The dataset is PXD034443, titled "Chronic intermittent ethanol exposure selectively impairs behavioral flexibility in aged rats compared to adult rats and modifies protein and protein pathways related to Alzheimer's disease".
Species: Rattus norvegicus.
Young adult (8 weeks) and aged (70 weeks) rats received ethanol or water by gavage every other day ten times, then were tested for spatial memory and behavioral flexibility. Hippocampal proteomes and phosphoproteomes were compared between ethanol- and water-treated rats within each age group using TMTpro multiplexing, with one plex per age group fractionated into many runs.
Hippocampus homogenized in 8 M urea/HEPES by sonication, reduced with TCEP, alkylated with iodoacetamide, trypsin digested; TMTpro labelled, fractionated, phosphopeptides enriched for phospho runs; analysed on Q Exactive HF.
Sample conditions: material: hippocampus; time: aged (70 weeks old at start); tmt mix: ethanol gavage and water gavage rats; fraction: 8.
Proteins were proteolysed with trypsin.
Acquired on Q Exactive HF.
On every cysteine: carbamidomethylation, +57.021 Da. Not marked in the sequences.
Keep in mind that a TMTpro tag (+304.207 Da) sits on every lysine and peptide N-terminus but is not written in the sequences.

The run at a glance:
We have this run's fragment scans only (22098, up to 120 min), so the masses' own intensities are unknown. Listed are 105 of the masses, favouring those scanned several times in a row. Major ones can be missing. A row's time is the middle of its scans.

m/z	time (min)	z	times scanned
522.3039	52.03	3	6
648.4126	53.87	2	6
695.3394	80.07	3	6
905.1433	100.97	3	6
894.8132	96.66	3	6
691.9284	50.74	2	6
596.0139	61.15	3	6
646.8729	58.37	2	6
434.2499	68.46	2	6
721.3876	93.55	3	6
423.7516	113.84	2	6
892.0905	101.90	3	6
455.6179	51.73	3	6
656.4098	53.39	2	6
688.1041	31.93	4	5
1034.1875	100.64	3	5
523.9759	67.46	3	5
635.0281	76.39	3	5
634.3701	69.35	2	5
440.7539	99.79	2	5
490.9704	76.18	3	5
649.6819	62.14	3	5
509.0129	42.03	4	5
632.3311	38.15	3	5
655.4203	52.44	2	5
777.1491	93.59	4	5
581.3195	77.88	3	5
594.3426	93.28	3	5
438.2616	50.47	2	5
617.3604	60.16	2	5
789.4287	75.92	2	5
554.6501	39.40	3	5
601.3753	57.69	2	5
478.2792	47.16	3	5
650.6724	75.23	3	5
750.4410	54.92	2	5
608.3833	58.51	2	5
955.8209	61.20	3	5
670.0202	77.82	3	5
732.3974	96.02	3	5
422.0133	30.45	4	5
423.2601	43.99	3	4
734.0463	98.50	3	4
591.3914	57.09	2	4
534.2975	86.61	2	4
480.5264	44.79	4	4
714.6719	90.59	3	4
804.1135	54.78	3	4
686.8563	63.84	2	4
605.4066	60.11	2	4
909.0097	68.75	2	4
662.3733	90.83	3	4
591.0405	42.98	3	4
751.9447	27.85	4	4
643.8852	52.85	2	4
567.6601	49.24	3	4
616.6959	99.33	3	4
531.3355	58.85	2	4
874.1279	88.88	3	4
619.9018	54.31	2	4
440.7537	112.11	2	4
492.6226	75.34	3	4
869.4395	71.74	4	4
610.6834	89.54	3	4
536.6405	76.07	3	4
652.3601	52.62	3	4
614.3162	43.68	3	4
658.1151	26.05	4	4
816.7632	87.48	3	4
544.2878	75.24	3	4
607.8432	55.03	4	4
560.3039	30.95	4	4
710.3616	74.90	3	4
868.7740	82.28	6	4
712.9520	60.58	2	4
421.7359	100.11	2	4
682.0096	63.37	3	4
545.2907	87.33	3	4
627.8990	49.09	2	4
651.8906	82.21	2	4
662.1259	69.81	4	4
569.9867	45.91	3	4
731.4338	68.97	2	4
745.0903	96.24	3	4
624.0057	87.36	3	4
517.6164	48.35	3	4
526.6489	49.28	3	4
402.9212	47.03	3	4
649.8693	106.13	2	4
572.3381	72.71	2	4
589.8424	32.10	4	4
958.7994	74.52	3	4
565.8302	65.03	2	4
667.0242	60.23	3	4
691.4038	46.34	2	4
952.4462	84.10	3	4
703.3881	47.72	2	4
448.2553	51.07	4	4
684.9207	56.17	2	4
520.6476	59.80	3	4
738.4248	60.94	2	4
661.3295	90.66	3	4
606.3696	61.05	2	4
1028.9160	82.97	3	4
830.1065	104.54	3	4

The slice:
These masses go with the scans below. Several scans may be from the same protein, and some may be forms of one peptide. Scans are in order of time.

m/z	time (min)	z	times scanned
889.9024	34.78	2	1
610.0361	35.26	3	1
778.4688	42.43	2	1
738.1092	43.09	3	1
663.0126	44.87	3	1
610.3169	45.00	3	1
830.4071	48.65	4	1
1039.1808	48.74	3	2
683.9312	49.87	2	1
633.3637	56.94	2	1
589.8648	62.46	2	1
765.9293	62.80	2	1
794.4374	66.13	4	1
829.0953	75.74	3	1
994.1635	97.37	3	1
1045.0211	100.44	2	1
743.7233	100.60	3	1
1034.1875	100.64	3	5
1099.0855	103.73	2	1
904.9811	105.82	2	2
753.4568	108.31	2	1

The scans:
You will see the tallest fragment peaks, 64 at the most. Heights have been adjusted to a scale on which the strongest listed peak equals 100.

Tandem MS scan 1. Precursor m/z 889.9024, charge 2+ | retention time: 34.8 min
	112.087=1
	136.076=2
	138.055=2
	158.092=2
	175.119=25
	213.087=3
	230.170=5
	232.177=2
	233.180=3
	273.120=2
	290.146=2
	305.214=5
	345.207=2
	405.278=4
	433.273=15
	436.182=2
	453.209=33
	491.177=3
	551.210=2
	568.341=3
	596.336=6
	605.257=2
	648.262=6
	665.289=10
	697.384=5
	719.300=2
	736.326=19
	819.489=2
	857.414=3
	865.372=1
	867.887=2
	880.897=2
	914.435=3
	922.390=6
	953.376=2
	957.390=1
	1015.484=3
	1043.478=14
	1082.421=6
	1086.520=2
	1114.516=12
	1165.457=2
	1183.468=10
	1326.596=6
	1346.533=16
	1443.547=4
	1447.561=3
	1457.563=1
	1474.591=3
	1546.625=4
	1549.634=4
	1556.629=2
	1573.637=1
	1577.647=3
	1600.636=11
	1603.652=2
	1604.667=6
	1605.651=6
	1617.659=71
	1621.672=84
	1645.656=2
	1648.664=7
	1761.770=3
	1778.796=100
Top hit: QYTCGEAPDYDR
Certainty: 99%
Peak identities: 1778.80 precursor, 453.21 y3, 175.12 y1, 736.33 y6, 1346.53 y11, 433.27 b1, 1043.48 b6, 1114.52 b7, 1183.47 y10, 665.29 y5, 1326.60 b9, 1082.42 y9, 922.39 y8, 596.34 b2, 648.26 y5-NH3, 697.38 b3, 305.21 intact tag, 405.28 a1, 857.41 b4, 914.44 b5, 1015.48 a6, 491.18 internal-PDYD, 568.34 a2, 880.90 precursor-H2O^2+, 1165.46 y10-H2O, 436.18 y3-NH3, 551.21 y4-NH3, 158.09 y1-NH3, 273.12 y2-NH3, 719.30 y6-NH3, 290.15 y2, 1086.52 a7, 136.08 imm(Y), 112.09 imm(R-NH3), 865.37 y7

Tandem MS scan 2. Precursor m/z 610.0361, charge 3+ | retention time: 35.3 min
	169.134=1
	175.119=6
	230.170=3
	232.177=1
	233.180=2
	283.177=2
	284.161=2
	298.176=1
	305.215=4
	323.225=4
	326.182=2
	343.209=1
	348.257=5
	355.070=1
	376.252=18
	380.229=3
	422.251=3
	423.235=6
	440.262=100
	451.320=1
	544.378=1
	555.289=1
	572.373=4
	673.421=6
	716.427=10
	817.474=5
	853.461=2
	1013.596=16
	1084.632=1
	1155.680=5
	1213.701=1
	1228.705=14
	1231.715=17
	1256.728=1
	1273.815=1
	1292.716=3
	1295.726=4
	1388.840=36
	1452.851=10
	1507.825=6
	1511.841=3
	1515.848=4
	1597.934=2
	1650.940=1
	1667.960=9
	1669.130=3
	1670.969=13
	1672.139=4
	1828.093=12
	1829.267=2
Top hit: APVTPAKDPPAR
Certainty: 99%
Peak identities: 440.26 y4, 1388.84 b8, 376.25 b1, 1828.09 precursor, 716.43 internal-PAKD, 1452.85 y11, 175.12 y1, 673.42 b4, 423.24 y4-NH3, 348.26 a1, 1155.68 y8, 572.37 b3, 305.22 intact tag, 422.25 y4-H2O, 326.18 y3-NH3, 343.21 y3, 1256.73 y9, 1273.82 b7, 544.38 a3, 298.18 internal-PVT, 555.29 y5

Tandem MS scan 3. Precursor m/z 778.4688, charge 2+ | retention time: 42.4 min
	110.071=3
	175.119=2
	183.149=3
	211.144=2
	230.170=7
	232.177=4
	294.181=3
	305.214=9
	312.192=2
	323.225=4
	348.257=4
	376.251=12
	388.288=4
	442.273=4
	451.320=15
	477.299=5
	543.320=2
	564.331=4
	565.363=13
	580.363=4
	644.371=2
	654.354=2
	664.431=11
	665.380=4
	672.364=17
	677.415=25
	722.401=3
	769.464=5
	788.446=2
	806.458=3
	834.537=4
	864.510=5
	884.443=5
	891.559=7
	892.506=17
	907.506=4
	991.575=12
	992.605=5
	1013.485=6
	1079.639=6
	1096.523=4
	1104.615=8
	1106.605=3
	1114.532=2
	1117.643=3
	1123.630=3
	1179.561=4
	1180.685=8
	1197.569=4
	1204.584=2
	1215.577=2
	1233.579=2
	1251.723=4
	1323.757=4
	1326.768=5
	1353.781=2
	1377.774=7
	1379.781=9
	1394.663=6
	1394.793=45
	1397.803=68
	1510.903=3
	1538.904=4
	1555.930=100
Top hit: ATSTGGIVNK
Certainty: 99%
Peak identities: 1555.93 precursor, 892.51 b7, 451.32 y1, 565.36 y2, 991.58 b8, 376.25 b1, 664.43 y3, 305.21 intact tag, 1180.69 y9, 891.56 y6, 1079.64 y8, 477.30 b2, 864.51 a7, 992.61 y7, 769.46 precursor-H2O^2+, 665.38 b4, 834.54 y5, 348.26 a1, 564.33 b3, 722.40 b5

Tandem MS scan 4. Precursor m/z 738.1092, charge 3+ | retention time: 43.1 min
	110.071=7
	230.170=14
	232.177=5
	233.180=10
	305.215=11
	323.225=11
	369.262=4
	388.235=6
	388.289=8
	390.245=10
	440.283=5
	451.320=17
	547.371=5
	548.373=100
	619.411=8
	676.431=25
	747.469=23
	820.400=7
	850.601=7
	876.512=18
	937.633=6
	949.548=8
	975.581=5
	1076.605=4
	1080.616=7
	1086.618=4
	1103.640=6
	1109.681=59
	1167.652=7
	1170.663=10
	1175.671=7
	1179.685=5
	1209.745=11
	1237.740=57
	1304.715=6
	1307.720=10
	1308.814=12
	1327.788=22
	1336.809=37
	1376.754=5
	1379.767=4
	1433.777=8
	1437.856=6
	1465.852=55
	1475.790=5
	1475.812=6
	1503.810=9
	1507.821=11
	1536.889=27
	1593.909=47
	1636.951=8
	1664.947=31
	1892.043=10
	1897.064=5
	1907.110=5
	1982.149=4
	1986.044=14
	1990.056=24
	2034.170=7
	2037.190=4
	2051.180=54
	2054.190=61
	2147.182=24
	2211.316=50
Top hit: KLSGDQVEAGAPK
Certainty: 99%
Peak identities: 548.37 y2, 1109.68 b5, 1237.74 b6, 1465.85 b8, 1593.91 b10, 1336.81 b7, 1664.95 b11, 1536.89 b9, 676.43 y4, 747.47 y5, 876.51 y6, 451.32 y1, 1308.81 a7, 305.22 intact tag, 1209.75 a6, 619.41 y3, 1636.95 a11, 850.60 b2, 1103.64 y8, 1437.86 a8, 1475.81 y12, 937.63 b3, 975.58 y7, 1086.62 y8-NH3, 369.26 b1^2+

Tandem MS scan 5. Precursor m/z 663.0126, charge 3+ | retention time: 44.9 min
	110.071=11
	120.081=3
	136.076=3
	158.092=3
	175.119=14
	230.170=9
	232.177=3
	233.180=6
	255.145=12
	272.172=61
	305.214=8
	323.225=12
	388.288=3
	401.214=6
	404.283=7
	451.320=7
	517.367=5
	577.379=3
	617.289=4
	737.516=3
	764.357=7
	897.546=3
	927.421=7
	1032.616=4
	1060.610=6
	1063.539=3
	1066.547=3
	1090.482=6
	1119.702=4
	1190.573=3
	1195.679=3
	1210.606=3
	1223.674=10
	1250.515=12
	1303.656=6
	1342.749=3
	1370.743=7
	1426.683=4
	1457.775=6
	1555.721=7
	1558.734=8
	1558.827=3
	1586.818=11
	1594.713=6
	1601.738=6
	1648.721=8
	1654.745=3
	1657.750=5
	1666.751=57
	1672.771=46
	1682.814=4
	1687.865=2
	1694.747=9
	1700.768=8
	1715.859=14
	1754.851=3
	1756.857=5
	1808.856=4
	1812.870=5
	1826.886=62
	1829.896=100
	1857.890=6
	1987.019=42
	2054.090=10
Top hit: KCYYFSEEPR
Certainty: 99%
Peak identities: 272.17 y2, 1987.02 precursor, 175.12 y1, 1715.86 b8, 1250.52 y9, 255.15 y2-NH3, 1586.82 b7, 1223.67 b4, 305.21 intact tag, 1370.74 b5, 764.36 y6, 927.42 y7, 1457.78 b6, 1090.48 y8, 1060.61 b3, 401.21 y3, 1032.62 a3, 617.29 y5, 897.55 b2, 136.08 imm(Y), 737.52 b1, 1195.68 a4, 158.09 y1-NH3, 1558.83 a7, 1342.75 a5, 120.08 imm(F), 1687.87 a8

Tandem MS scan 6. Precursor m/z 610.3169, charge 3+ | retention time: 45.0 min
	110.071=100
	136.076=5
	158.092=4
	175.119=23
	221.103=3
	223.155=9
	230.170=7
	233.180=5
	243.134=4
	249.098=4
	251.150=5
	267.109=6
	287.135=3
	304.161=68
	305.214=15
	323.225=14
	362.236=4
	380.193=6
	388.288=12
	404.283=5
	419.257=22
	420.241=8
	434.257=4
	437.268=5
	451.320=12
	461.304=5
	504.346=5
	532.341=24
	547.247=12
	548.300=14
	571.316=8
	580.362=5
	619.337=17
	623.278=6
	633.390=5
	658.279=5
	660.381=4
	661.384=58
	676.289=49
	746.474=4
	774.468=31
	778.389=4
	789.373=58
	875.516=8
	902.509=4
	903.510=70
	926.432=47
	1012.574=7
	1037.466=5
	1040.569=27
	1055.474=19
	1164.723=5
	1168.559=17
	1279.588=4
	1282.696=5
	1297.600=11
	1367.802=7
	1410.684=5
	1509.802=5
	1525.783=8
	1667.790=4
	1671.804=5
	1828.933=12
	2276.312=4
Top hit: NIELEHIEQDER
Certainty: 99%
Peak identities: 110.07 imm(H), 903.51 b5, 304.16 y2, 661.38 b3, 789.37 y6, 676.29 y5, 926.43 y7, 774.47 b4, 1040.57 b6, 532.34 b2, 175.12 y1, 419.26 b1, 1055.47 y8, 1168.56 y9, 305.21 intact tag, 547.25 y4, 1828.93 precursor, 1297.60 y10, 223.16 internal-HI-CO, 1525.78 b10, 875.52 a5, 1012.57 a6, 267.11 internal-EH, 380.19 internal-LEH, 633.39 a3, 504.35 a2, 251.15 internal-HI, 658.28 y5-H2O, 1410.68 y11, 1037.47 y8-H2O, 1282.70 b8, 243.13 internal-IE, 1279.59 y10-H2O, 746.47 a4, 249.10 internal-EH-H2O, 158.09 y1-NH3, 287.14 y2-NH3

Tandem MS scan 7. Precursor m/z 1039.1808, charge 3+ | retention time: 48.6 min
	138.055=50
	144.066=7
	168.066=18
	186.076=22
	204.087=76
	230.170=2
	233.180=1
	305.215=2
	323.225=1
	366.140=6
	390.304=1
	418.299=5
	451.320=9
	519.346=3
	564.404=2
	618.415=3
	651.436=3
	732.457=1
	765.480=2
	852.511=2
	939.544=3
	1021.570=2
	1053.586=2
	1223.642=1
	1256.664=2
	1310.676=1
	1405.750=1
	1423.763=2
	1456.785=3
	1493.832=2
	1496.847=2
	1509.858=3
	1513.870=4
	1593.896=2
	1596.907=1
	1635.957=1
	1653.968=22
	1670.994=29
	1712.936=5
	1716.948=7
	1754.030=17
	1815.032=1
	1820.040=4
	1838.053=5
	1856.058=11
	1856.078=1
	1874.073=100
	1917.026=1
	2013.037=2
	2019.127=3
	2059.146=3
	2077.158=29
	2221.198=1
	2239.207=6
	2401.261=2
Top hit: LTVNSSNSIK carrying about 1445 Da of N-glycan of unsettled composition
Certainty: 90%
Peak identities: 1874.07 Y1, 204.09 HexNAc, 138.06 HexNAc fragment, 1670.99 Y0, 2077.16 Y2, 186.08 HexNAc-H2O, 168.07 HexNAc-2H2O, 451.32 y1, 144.07 HexNAc fragment, 2239.21 Y3, 366.14 HexHexNAc, 418.30 b1, 618.42 b3, 519.35 b2, 939.54 y6, 651.44 y3, 852.51 y5, 564.40 y2, 305.22 intact tag, 765.48 y4, 1053.59 y7, 2401.26 Y4, 732.46 b4, 390.30 a1

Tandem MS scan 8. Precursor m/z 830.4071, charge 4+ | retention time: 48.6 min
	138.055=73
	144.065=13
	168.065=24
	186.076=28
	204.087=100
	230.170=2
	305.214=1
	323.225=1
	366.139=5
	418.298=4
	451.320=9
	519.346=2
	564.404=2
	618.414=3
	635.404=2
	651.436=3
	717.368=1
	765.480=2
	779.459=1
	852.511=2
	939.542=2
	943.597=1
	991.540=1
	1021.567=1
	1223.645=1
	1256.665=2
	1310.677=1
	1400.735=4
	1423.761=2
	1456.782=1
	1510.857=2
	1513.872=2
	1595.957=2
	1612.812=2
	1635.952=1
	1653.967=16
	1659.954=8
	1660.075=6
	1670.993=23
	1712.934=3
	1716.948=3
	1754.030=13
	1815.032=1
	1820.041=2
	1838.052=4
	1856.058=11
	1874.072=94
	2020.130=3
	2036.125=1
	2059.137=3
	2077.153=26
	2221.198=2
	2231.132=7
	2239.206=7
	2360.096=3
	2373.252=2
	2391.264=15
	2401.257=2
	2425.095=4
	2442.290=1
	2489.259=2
Top hit: LTVN[+1647.6132]SSNSIK
Certainty: 90%
Peak identities: 204.09 HexNAc, 1874.07 Y1, 138.06 HexNAc fragment, 186.08 HexNAc-H2O, 2077.15 Y2, 168.07 HexNAc-2H2O, 1670.99 Y0, 144.07 HexNAc fragment, 451.32 y1, 2239.21 Y3, 366.14 HexHexNAc, 418.30 b1, 2020.13 Y1+Fuc, 618.41 b3, 651.44 y3, 564.40 y2, 939.54 y6, 519.35 b2, 2401.26 Y4, 852.51 y5, 765.48 y4, 305.21 intact tag

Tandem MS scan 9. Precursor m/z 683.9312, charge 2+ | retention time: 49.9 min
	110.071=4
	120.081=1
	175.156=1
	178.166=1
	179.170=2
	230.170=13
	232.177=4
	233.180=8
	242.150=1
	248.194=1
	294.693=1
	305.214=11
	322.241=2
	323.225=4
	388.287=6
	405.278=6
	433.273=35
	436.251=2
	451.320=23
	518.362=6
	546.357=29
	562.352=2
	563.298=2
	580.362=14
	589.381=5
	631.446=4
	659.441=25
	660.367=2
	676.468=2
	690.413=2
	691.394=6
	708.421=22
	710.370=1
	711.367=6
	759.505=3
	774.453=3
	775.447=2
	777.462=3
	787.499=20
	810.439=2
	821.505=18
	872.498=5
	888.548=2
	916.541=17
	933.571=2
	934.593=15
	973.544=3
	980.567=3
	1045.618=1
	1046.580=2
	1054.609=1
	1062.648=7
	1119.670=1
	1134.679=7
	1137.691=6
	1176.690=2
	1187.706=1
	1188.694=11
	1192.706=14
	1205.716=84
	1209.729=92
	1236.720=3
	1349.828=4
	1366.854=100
Top hit: QILGAEK
Certainty: 95%
Peak identities: 1366.85 precursor, 433.27 b1, 546.36 b2, 659.44 b3, 451.32 y1, 708.42 y4, 787.50 b5, 821.51 y5, 916.54 b6, 934.59 y6, 580.36 y2, 305.21 intact tag, 405.28 a1, 518.36 a2, 691.39 y4-NH3, 631.45 a3, 759.51 a5, 690.41 y4-H2O, 888.55 a6, 562.35 y2-H2O, 242.15 internal-LGA

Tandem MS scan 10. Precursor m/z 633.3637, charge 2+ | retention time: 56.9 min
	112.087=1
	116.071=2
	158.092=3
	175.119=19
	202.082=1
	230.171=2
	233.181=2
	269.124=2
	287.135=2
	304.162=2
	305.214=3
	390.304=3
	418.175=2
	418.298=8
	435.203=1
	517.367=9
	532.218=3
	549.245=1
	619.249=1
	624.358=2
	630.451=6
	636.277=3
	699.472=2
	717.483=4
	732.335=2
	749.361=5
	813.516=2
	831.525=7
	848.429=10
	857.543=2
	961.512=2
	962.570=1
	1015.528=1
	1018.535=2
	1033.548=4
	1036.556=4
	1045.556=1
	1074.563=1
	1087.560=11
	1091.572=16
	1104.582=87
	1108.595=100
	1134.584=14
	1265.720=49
Top hit: IVLSNMER
Certainty: 99%
Peak identities: 1265.72 precursor, 175.12 y1, 848.43 y7, 517.37 b2, 418.30 b1, 831.53 b5, 630.45 b3, 749.36 y6, 717.48 b4, 390.30 a1, 305.21 intact tag, 636.28 y5, 532.22 y4-NH3, 158.09 y1-NH3, 287.14 y2-NH3, 813.52 b5-H2O, 699.47 b4-H2O, 418.18 y3-NH3, 304.16 y2, 624.36 precursor-H2O^2+, 732.34 y6-NH3, 112.09 imm(R-NH3), 549.25 y4, 962.57 b6, 619.25 y5-NH3, 435.20 y3

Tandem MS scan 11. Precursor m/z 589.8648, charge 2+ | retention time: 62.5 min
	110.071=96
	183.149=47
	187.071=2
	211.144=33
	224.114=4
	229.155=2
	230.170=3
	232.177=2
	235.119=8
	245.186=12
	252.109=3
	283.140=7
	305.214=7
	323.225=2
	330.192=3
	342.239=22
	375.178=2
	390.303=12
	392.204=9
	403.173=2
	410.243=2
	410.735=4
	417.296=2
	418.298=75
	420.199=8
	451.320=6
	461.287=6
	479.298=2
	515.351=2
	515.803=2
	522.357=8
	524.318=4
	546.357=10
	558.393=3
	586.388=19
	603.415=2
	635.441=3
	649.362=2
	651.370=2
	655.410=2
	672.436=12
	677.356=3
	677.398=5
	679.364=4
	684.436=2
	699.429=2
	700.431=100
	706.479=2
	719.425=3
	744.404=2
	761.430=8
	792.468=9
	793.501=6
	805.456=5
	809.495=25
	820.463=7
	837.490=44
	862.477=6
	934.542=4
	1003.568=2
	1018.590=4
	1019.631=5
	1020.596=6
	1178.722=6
Top hit: LPANHPLL
Certainty: 99%
Peak identities: 700.43 b4, 110.07 imm(H), 418.30 b1, 183.15 internal-PL-CO, 837.49 b5, 211.14 internal-PL, 809.50 a5, 342.24 y3, 586.39 b3, 390.30 a1, 672.44 a4, 245.19 y2, 761.43 y7, 420.20 internal-PANH, 235.12 internal-HP, 820.46 b5-NH3, 305.21 intact tag, 283.14 internal-PAN, 461.29 y4-H2O, 1178.72 precursor, 934.54 b6, 524.32 b7^2+, 224.11 internal-NH-CO, 410.74 b5-NH3^2+, 558.39 a3, 252.11 internal-NH, 744.40 y7-NH3, 479.30 y4, 515.35 b2, 515.80 b7-NH3^2+, 410.24 b5-H2O^2+

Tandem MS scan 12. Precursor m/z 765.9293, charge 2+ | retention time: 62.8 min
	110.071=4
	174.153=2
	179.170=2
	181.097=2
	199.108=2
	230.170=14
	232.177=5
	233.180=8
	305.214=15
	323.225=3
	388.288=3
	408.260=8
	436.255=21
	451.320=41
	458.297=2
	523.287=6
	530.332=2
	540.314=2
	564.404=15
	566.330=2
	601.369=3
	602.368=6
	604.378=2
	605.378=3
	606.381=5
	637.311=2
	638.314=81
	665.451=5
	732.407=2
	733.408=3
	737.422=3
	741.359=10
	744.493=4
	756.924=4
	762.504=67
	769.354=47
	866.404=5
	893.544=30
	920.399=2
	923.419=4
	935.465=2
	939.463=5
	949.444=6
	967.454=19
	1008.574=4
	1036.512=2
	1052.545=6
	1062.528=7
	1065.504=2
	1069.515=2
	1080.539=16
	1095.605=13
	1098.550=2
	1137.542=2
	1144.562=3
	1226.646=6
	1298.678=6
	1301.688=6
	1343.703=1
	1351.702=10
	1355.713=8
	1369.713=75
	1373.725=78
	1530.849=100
Top hit: no peptide assigned

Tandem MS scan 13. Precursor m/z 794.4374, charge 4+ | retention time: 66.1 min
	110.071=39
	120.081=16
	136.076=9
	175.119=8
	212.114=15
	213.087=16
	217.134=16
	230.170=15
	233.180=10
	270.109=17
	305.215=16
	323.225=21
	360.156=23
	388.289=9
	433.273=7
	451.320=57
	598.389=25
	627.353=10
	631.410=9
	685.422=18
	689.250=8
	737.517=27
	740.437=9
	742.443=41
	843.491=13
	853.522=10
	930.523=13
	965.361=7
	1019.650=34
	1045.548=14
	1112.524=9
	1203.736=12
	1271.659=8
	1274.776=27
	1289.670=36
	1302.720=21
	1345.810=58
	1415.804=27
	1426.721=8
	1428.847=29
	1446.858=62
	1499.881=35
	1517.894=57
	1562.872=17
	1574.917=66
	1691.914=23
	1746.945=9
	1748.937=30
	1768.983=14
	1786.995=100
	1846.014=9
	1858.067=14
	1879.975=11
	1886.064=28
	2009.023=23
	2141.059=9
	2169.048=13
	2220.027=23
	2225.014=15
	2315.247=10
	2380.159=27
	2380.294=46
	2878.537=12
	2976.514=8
Top hit: not identified

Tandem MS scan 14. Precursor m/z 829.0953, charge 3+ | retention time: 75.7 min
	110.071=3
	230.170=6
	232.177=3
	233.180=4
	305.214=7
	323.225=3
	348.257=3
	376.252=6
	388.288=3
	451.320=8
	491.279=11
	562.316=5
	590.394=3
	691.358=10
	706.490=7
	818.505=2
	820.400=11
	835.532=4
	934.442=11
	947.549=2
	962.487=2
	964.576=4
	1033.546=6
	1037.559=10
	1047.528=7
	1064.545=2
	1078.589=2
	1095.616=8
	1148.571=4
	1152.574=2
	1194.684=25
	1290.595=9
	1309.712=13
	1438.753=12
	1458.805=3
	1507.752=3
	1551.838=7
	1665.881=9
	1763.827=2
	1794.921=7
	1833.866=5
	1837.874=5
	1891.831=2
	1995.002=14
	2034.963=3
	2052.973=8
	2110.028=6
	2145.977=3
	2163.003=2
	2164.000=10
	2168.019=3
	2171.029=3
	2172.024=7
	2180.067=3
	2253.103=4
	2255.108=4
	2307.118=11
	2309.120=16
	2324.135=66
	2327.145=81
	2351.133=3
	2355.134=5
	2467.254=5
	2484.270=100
Top hit: ADAEENLEDVMEEVRK
Certainty: 99%
Peak identities: 1194.68 y7, 1995.00 y14, 1309.71 y8, 1438.75 y9, 491.28 b2, 934.44 b6, 820.40 b5, 691.36 b4, 1665.88 y11, 1095.62 y6, 451.32 y1, 1794.92 y12, 706.49 y3, 305.21 intact tag, 1551.84 y10, 1047.53 b7, 376.25 b1, 2110.03 y15, 562.32 b3, 964.58 y5, 835.53 y4, 348.26 a1, 590.39 y2-NH3, 2034.96 b15, 818.51 y4-NH3, 1078.59 y6-NH3, 962.49 y13^2+, 947.55 y5-NH3

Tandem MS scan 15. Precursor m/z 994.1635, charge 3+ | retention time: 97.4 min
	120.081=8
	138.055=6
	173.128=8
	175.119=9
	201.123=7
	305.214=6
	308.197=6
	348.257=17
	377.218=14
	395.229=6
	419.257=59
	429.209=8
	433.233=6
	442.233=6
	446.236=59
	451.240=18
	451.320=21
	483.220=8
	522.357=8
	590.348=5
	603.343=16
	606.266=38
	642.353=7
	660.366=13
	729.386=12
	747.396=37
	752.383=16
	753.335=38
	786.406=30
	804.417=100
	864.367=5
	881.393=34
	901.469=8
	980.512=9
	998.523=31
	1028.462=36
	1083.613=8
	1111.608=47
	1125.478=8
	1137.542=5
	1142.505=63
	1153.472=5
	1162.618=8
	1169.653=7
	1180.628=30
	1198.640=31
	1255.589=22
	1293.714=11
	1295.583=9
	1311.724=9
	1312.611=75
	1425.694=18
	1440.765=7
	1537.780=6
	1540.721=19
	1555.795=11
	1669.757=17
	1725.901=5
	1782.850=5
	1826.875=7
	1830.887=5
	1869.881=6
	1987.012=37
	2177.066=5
Top hit: NPSGSGPPLSIEDLGLNFQFCPSSR
Certainty: 99%
Peak identities: 804.42 b6, 1312.61 y11, 1142.51 y9, 419.26 b1, 446.24 y4, 1111.61 b9, 753.34 y6, 606.27 y5, 747.40 b5, 1028.46 y8, 881.39 y7, 998.52 b8, 1198.64 b10, 786.41 b6-H2O, 1180.63 b10-H2O, 1255.59 y10, 1540.72 y13, 1425.69 y12, 1669.76 y14, 603.34 b3, 660.37 b4, 729.39 b5-H2O, 1293.71 b11-H2O, 1555.80 b13, 1311.72 b11, 175.12 y1, 980.51 b8-H2O, 1295.58 y11-NH3, 1125.48 y9-NH3, 901.47 b7, 120.08 imm(F), 1083.61 a9, 173.13 internal-LS-CO, 429.21 y4-NH3, 483.22 internal-PSGSGP, 1440.77 b12, 642.35 b4-H2O, 201.12 internal-LS, 1537.78 b13-H2O, 308.20 internal-PPL, 395.23 internal-PPLS, 305.21 intact tag, 1869.88 y16, 1725.90 b15, 2177.07 y19, 1782.85 y15, 864.37 y7-NH3

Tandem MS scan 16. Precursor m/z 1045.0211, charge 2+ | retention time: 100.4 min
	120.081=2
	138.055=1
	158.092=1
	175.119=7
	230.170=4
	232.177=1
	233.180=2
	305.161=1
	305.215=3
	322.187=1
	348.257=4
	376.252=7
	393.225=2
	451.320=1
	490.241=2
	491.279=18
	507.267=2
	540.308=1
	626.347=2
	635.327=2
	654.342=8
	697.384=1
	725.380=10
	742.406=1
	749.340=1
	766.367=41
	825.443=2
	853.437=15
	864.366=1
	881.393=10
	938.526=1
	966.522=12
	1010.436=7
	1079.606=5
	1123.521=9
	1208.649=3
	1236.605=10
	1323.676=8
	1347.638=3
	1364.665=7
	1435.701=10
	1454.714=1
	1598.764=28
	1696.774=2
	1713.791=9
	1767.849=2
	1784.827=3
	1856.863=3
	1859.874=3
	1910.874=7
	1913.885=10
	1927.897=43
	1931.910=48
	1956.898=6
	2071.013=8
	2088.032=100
Top hit: ADYAQLLEDMQNAFR
Certainty: 99%
Peak identities: 766.37 y6, 1598.76 y13, 491.28 b2, 853.44 b5, 966.52 b6, 881.39 y7, 1236.61 y10, 1435.70 y12, 725.38 b4, 1123.52 y9, 1713.79 y14, 1323.68 b9, 654.34 b3, 376.25 b1, 1364.67 y11, 175.12 y1, 1010.44 y8, 1079.61 b7, 348.26 a1, 305.22 intact tag, 1208.65 b8, 1347.64 y11-NH3, 626.35 a3, 825.44 a5, 1696.77 y14-NH3, 507.27 y4, 1767.85 b13, 635.33 y5, 120.08 imm(F), 490.24 y4-NH3, 393.23 y3, 697.38 a4, 864.37 y7-NH3, 305.16 y2-NH3, 938.53 a6, 1454.71 b10, 158.09 y1-NH3, 322.19 y2, 749.34 y6-NH3

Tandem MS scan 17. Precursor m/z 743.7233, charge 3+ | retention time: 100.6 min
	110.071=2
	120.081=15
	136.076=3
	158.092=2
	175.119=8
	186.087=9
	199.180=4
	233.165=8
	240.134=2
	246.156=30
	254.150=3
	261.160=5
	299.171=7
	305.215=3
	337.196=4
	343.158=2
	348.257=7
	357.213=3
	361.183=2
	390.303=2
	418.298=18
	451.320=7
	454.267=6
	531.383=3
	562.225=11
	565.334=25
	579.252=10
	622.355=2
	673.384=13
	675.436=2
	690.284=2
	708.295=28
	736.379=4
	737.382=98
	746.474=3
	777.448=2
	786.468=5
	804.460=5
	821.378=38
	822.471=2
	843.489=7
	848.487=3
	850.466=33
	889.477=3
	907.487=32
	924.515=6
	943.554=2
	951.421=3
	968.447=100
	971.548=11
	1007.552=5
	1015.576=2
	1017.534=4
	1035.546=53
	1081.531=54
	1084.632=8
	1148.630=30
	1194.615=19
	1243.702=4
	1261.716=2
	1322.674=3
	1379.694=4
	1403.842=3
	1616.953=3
Top hit: LM[+15.9949]GDLGQLIFLEW[+31.9898]DAR
Certainty: 90%
Peak identities: 968.45 y7, 737.38 b4, 1081.53 y8, 1035.55 b7, 821.38 y6, 850.47 b5, 907.49 b6, 1148.63 b8, 246.16 y2, 708.30 y5, 565.33 b2, 1194.62 y9, 418.30 b1, 120.08 imm(F), 673.38 b4-CH4SO, 562.23 y4-NH3, 971.55 b7-CH4SO, 579.25 y4, 186.09 internal-GQ, 175.12 y1, 1084.63 b8-CH4SO, 233.17 internal-IF-CO, 299.17 internal-LGQ, 843.49 b6-CH4SO, 261.16 internal-IF, 1007.55 a7, 786.47 b5-CH4SO, 1017.53 b7-H2O, 1243.70 b9-H2O, 1379.69 y11, 889.48 b6-H2O, 951.42 y7-NH3, 305.22 intact tag, 1322.67 y10, 822.47 a5, 1261.72 b9, 158.09 y1-NH3, 690.28 y5-H2O, 361.18 y3, 622.36 b3, 390.30 a1

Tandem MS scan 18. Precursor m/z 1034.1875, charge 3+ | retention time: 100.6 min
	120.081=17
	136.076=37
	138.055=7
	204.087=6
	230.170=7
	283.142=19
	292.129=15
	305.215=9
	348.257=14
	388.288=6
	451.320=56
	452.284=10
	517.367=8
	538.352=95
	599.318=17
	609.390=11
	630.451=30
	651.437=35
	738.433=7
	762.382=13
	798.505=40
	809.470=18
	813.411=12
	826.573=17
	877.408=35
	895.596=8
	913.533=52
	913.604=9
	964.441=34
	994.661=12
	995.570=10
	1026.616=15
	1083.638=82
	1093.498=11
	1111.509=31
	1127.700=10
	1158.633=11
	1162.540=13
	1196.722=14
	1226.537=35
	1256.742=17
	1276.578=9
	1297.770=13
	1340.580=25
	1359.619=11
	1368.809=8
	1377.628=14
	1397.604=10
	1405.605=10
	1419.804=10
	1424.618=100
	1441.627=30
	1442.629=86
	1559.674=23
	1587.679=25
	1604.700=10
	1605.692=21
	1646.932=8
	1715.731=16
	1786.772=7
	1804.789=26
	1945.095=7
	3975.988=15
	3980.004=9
Top hit: FM[+15.9949]YDSFDNTYQATIGIDFLSK
Certainty: 99%
Peak identities: 538.35 y2, 1083.64 y7, 451.32 y1, 913.53 y5, 798.51 y4, 136.08 imm(Y), 651.44 y3, 1226.54 b7, 877.41 b4, 964.44 b5, 1111.51 b6, 1441.63 b9, 1340.58 b8, 120.08 imm(F), 599.32 b2, 1715.73 b11-NH3, 1026.62 y6, 292.13 internal-YQ, 1377.63 b9-CH4SO, 1196.72 y8, 1162.54 b7-CH4SO, 1297.77 y9, 762.38 b3, 813.41 b4-CH4SO, 1093.50 b6-H2O, 452.28 b1, 1604.70 b10, 305.22 intact tag, 1276.58 b8-CH4SO, 1368.81 y10, 1786.77 b12-NH3

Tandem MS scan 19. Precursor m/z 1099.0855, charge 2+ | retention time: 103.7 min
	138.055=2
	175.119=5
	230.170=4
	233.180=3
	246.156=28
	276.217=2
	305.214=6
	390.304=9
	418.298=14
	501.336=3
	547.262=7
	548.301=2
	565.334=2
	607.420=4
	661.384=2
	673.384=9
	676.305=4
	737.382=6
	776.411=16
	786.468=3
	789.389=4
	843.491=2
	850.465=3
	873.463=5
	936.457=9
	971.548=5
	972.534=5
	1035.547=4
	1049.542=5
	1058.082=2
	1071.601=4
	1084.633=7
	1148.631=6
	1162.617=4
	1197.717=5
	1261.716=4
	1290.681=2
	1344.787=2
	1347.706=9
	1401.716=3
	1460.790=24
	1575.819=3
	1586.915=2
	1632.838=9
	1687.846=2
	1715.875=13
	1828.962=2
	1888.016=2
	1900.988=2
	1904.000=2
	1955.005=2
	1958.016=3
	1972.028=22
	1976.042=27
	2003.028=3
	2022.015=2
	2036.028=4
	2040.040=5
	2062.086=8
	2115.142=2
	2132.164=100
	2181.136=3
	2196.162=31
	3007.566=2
Relative to scan 17, the neutral mass is about 31.99 Da lighter. Shared peaks include scan 17's b2, b4, b5, b7, b8, b9, y1 and y2. Shifted by that mass: scan 17's y4 to 547.26, y5 to 676.31, y6 to 789.39, y7 to 936.46, y8 to 1049.54.
Top hit: LM[+15.9949]GDLGQLIFLEWDAR
Certainty: 99%
Peak identities: 246.16 y2, 1460.79 y12, 418.30 b1, 1715.88 y15-CH4SO, 673.38 b4-CH4SO, 1347.71 y11, 1632.84 y14, 936.46 y7, 390.30 a1, 547.26 y4, 1084.63 b8-CH4SO, 1148.63 b8, 737.38 b4, 305.21 intact tag, 1197.72 b9-CH4SO, 175.12 y1, 1049.54 y8, 971.55 b7-CH4SO, 1035.55 b7, 789.39 y6, 1162.62 y9, 1261.72 b9, 676.31 y5, 786.47 b5-CH4SO, 501.34 b2-CH4SO, 850.47 b5, 1575.82 y13, 1344.79 b10-CH4SO, 1290.68 y10, 1888.02 b14-CH4SO, 565.33 b2, 843.49 b6-CH4SO, 1586.92 b12-CH4SO

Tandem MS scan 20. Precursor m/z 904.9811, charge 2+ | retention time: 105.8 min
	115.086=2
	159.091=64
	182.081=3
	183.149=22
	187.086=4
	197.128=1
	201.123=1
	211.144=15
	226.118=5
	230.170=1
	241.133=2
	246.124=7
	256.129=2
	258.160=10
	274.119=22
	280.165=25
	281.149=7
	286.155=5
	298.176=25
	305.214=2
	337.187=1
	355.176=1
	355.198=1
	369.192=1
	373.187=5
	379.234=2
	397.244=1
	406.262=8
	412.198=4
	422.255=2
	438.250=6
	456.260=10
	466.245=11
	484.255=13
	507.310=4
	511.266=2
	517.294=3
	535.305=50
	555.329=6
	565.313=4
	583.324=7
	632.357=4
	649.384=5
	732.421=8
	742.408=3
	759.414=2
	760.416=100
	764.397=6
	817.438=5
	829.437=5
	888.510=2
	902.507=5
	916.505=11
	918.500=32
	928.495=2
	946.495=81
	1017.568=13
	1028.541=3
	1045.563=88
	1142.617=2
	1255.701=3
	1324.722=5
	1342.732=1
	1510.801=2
Top hit: TEPQWVPISWVY
Certainty: 99%
Peak identities: 760.42 b4, 1045.56 b6, 946.50 b5, 159.09 imm(W), 535.31 b2, 918.50 a5, 280.17 internal-PIS-H2O, 298.18 internal-PIS, 183.15 internal-PI-CO, 274.12 internal-SW, 211.14 internal-PI, 484.26 internal-PISW, 1017.57 a6, 258.16 internal-WV-CO, 732.42 a4, 406.26 b1, 246.12 internal-SW-CO, 281.15 y2, 583.32 internal-PISWV, 764.40 y6, 373.19 internal-SWV, 226.12 internal-PQ, 286.16 internal-WV, 1324.72 b9-H2O, 412.20 internal-PQW, 632.36 b3, 507.31 a2, 1255.70 b8, 742.41 b4-H2O, 517.29 b2-H2O, 1028.54 b6-NH3, 182.08 y1, 511.27 internal-PQWV, 1510.80 b10-H2O, 1142.62 b7, 305.21 intact tag, 201.12 internal-IS, 197.13 internal-VP, 1342.73 b9, 355.18 internal-SWV-H2O, 397.24 internal-VPIS

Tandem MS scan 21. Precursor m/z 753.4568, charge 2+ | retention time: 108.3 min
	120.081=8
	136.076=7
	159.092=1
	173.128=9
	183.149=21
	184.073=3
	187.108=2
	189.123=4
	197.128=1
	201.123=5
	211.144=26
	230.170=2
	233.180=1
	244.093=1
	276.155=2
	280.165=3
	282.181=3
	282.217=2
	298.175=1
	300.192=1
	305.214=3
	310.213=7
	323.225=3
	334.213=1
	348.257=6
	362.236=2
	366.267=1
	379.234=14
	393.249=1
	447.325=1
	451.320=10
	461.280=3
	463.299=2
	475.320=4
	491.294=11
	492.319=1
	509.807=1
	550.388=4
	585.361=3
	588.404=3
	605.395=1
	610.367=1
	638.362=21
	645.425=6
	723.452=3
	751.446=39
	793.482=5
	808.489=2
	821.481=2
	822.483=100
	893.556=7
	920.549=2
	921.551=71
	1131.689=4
Top hit: WFLAVPLVSLG
Certainty: 99%
Peak identities: 822.48 b4, 921.55 b5, 751.45 b3, 211.14 internal-PL, 183.15 internal-PL-CO, 638.36 b2, 491.29 b1, 173.13 internal-SL-CO, 120.08 imm(F), 310.21 internal-VPL, 893.56 a5, 201.12 internal-SL, 1131.69 b7, 189.12 y2, 723.45 a3, 585.36 y6, 282.18 internal-LVS-H2O, 305.21 intact tag, 463.30 a1, 187.11 internal-VS, 276.16 y3, 610.37 a2, 159.09 imm(W), 197.13 internal-VP, 300.19 internal-LVS

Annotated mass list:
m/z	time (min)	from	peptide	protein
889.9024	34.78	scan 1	QYTCGEAPDYDR	Gstm5
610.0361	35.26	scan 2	APVTPAKDPPAR	Treacher Collins Franceschetti syndrome 1, homolog (Predicted), isoform CRA_a (A6IXE0)
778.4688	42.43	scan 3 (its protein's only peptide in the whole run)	ATSTGGIVNK	Asrgl1 (rests on one peptide)
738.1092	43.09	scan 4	KLSGDQVEAGAPK	Treacher Collins Franceschetti syndrome 1, homolog (Predicted), isoform CRA_a (A6IXE0)
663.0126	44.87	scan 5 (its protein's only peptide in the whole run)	KCYYFSEEPR	Clec2l (rests on one peptide)
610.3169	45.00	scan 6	NIELEHIEQDER	Chl1
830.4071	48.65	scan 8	LTVN[+1647.6132]SSNSIK	Chl1
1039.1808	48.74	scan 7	LTVNSSNSIK, glycosylated (about 1445 Da of glycan, composition uncertain)	Chl1
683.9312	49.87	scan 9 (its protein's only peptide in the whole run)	QILGAEK	Nop58 (rests on one peptide)
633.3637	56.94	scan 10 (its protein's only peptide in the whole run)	IVLSNMER	Impa1 (rests on one peptide)
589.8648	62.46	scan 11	LPANHPLL	Atp6v1a
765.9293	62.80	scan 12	unknown	-
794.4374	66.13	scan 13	unknown	-
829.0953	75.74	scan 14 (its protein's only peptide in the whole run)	ADAEENLEDVMEEVRK	Lmbrd2 (rests on one peptide)
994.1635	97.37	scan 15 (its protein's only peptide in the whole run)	NPSGSGPPLSIEDLGLNFQFCPSSR	Hectd1 (rests on one peptide)
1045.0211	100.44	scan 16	ADYAQLLEDMQNAFR	Atp6v1a
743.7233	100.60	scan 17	LM[+15.9949]GDLGQLIFLEW[+31.9898]DAR	Ndufa9
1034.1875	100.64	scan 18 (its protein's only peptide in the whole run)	FM[+15.9949]YDSFDNTYQATIGIDFLSK	Rab6a (rests on one peptide)
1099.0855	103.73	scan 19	LM[+15.9949]GDLGQLIFLEWDAR	Ndufa9
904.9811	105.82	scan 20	TEPQWVPISWVY	Pals2
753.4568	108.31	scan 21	WFLAVPLVSLG	Ndufa9

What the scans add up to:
- Scans 2 and 4: 2 peptides of Treacher Collins Franceschetti syndrome 1, homolog (Predicted), isoform CRA_a (Tcof1_predicted, A6IXE0). These scans cover residues 221-232 and 1226-1238 of its 1395 residues.
- Scans 6, 7 and 8: 2 peptides of Neural cell adhesion molecule L1-like protein (Chl1, A0A8I5Y8T8). These scans cover residues 168-179 and 222-231 of its 1209 residues.
- Scans 11 and 16: 2 peptides of V-type proton ATPase catalytic subunit A (Atp6v1a, A0A1W2Q641). These scans cover residues 267-274 and 645-659 of its 663 residues.
- Scans 17, 19 and 21: 2 peptides of NADH dehydrogenase [ubiquinone] 1 alpha subcomplex subunit 9, mitochondrial (Ndufa9, Q5BK63). These scans cover residues 96-111 and 222-232 of its 377 residues.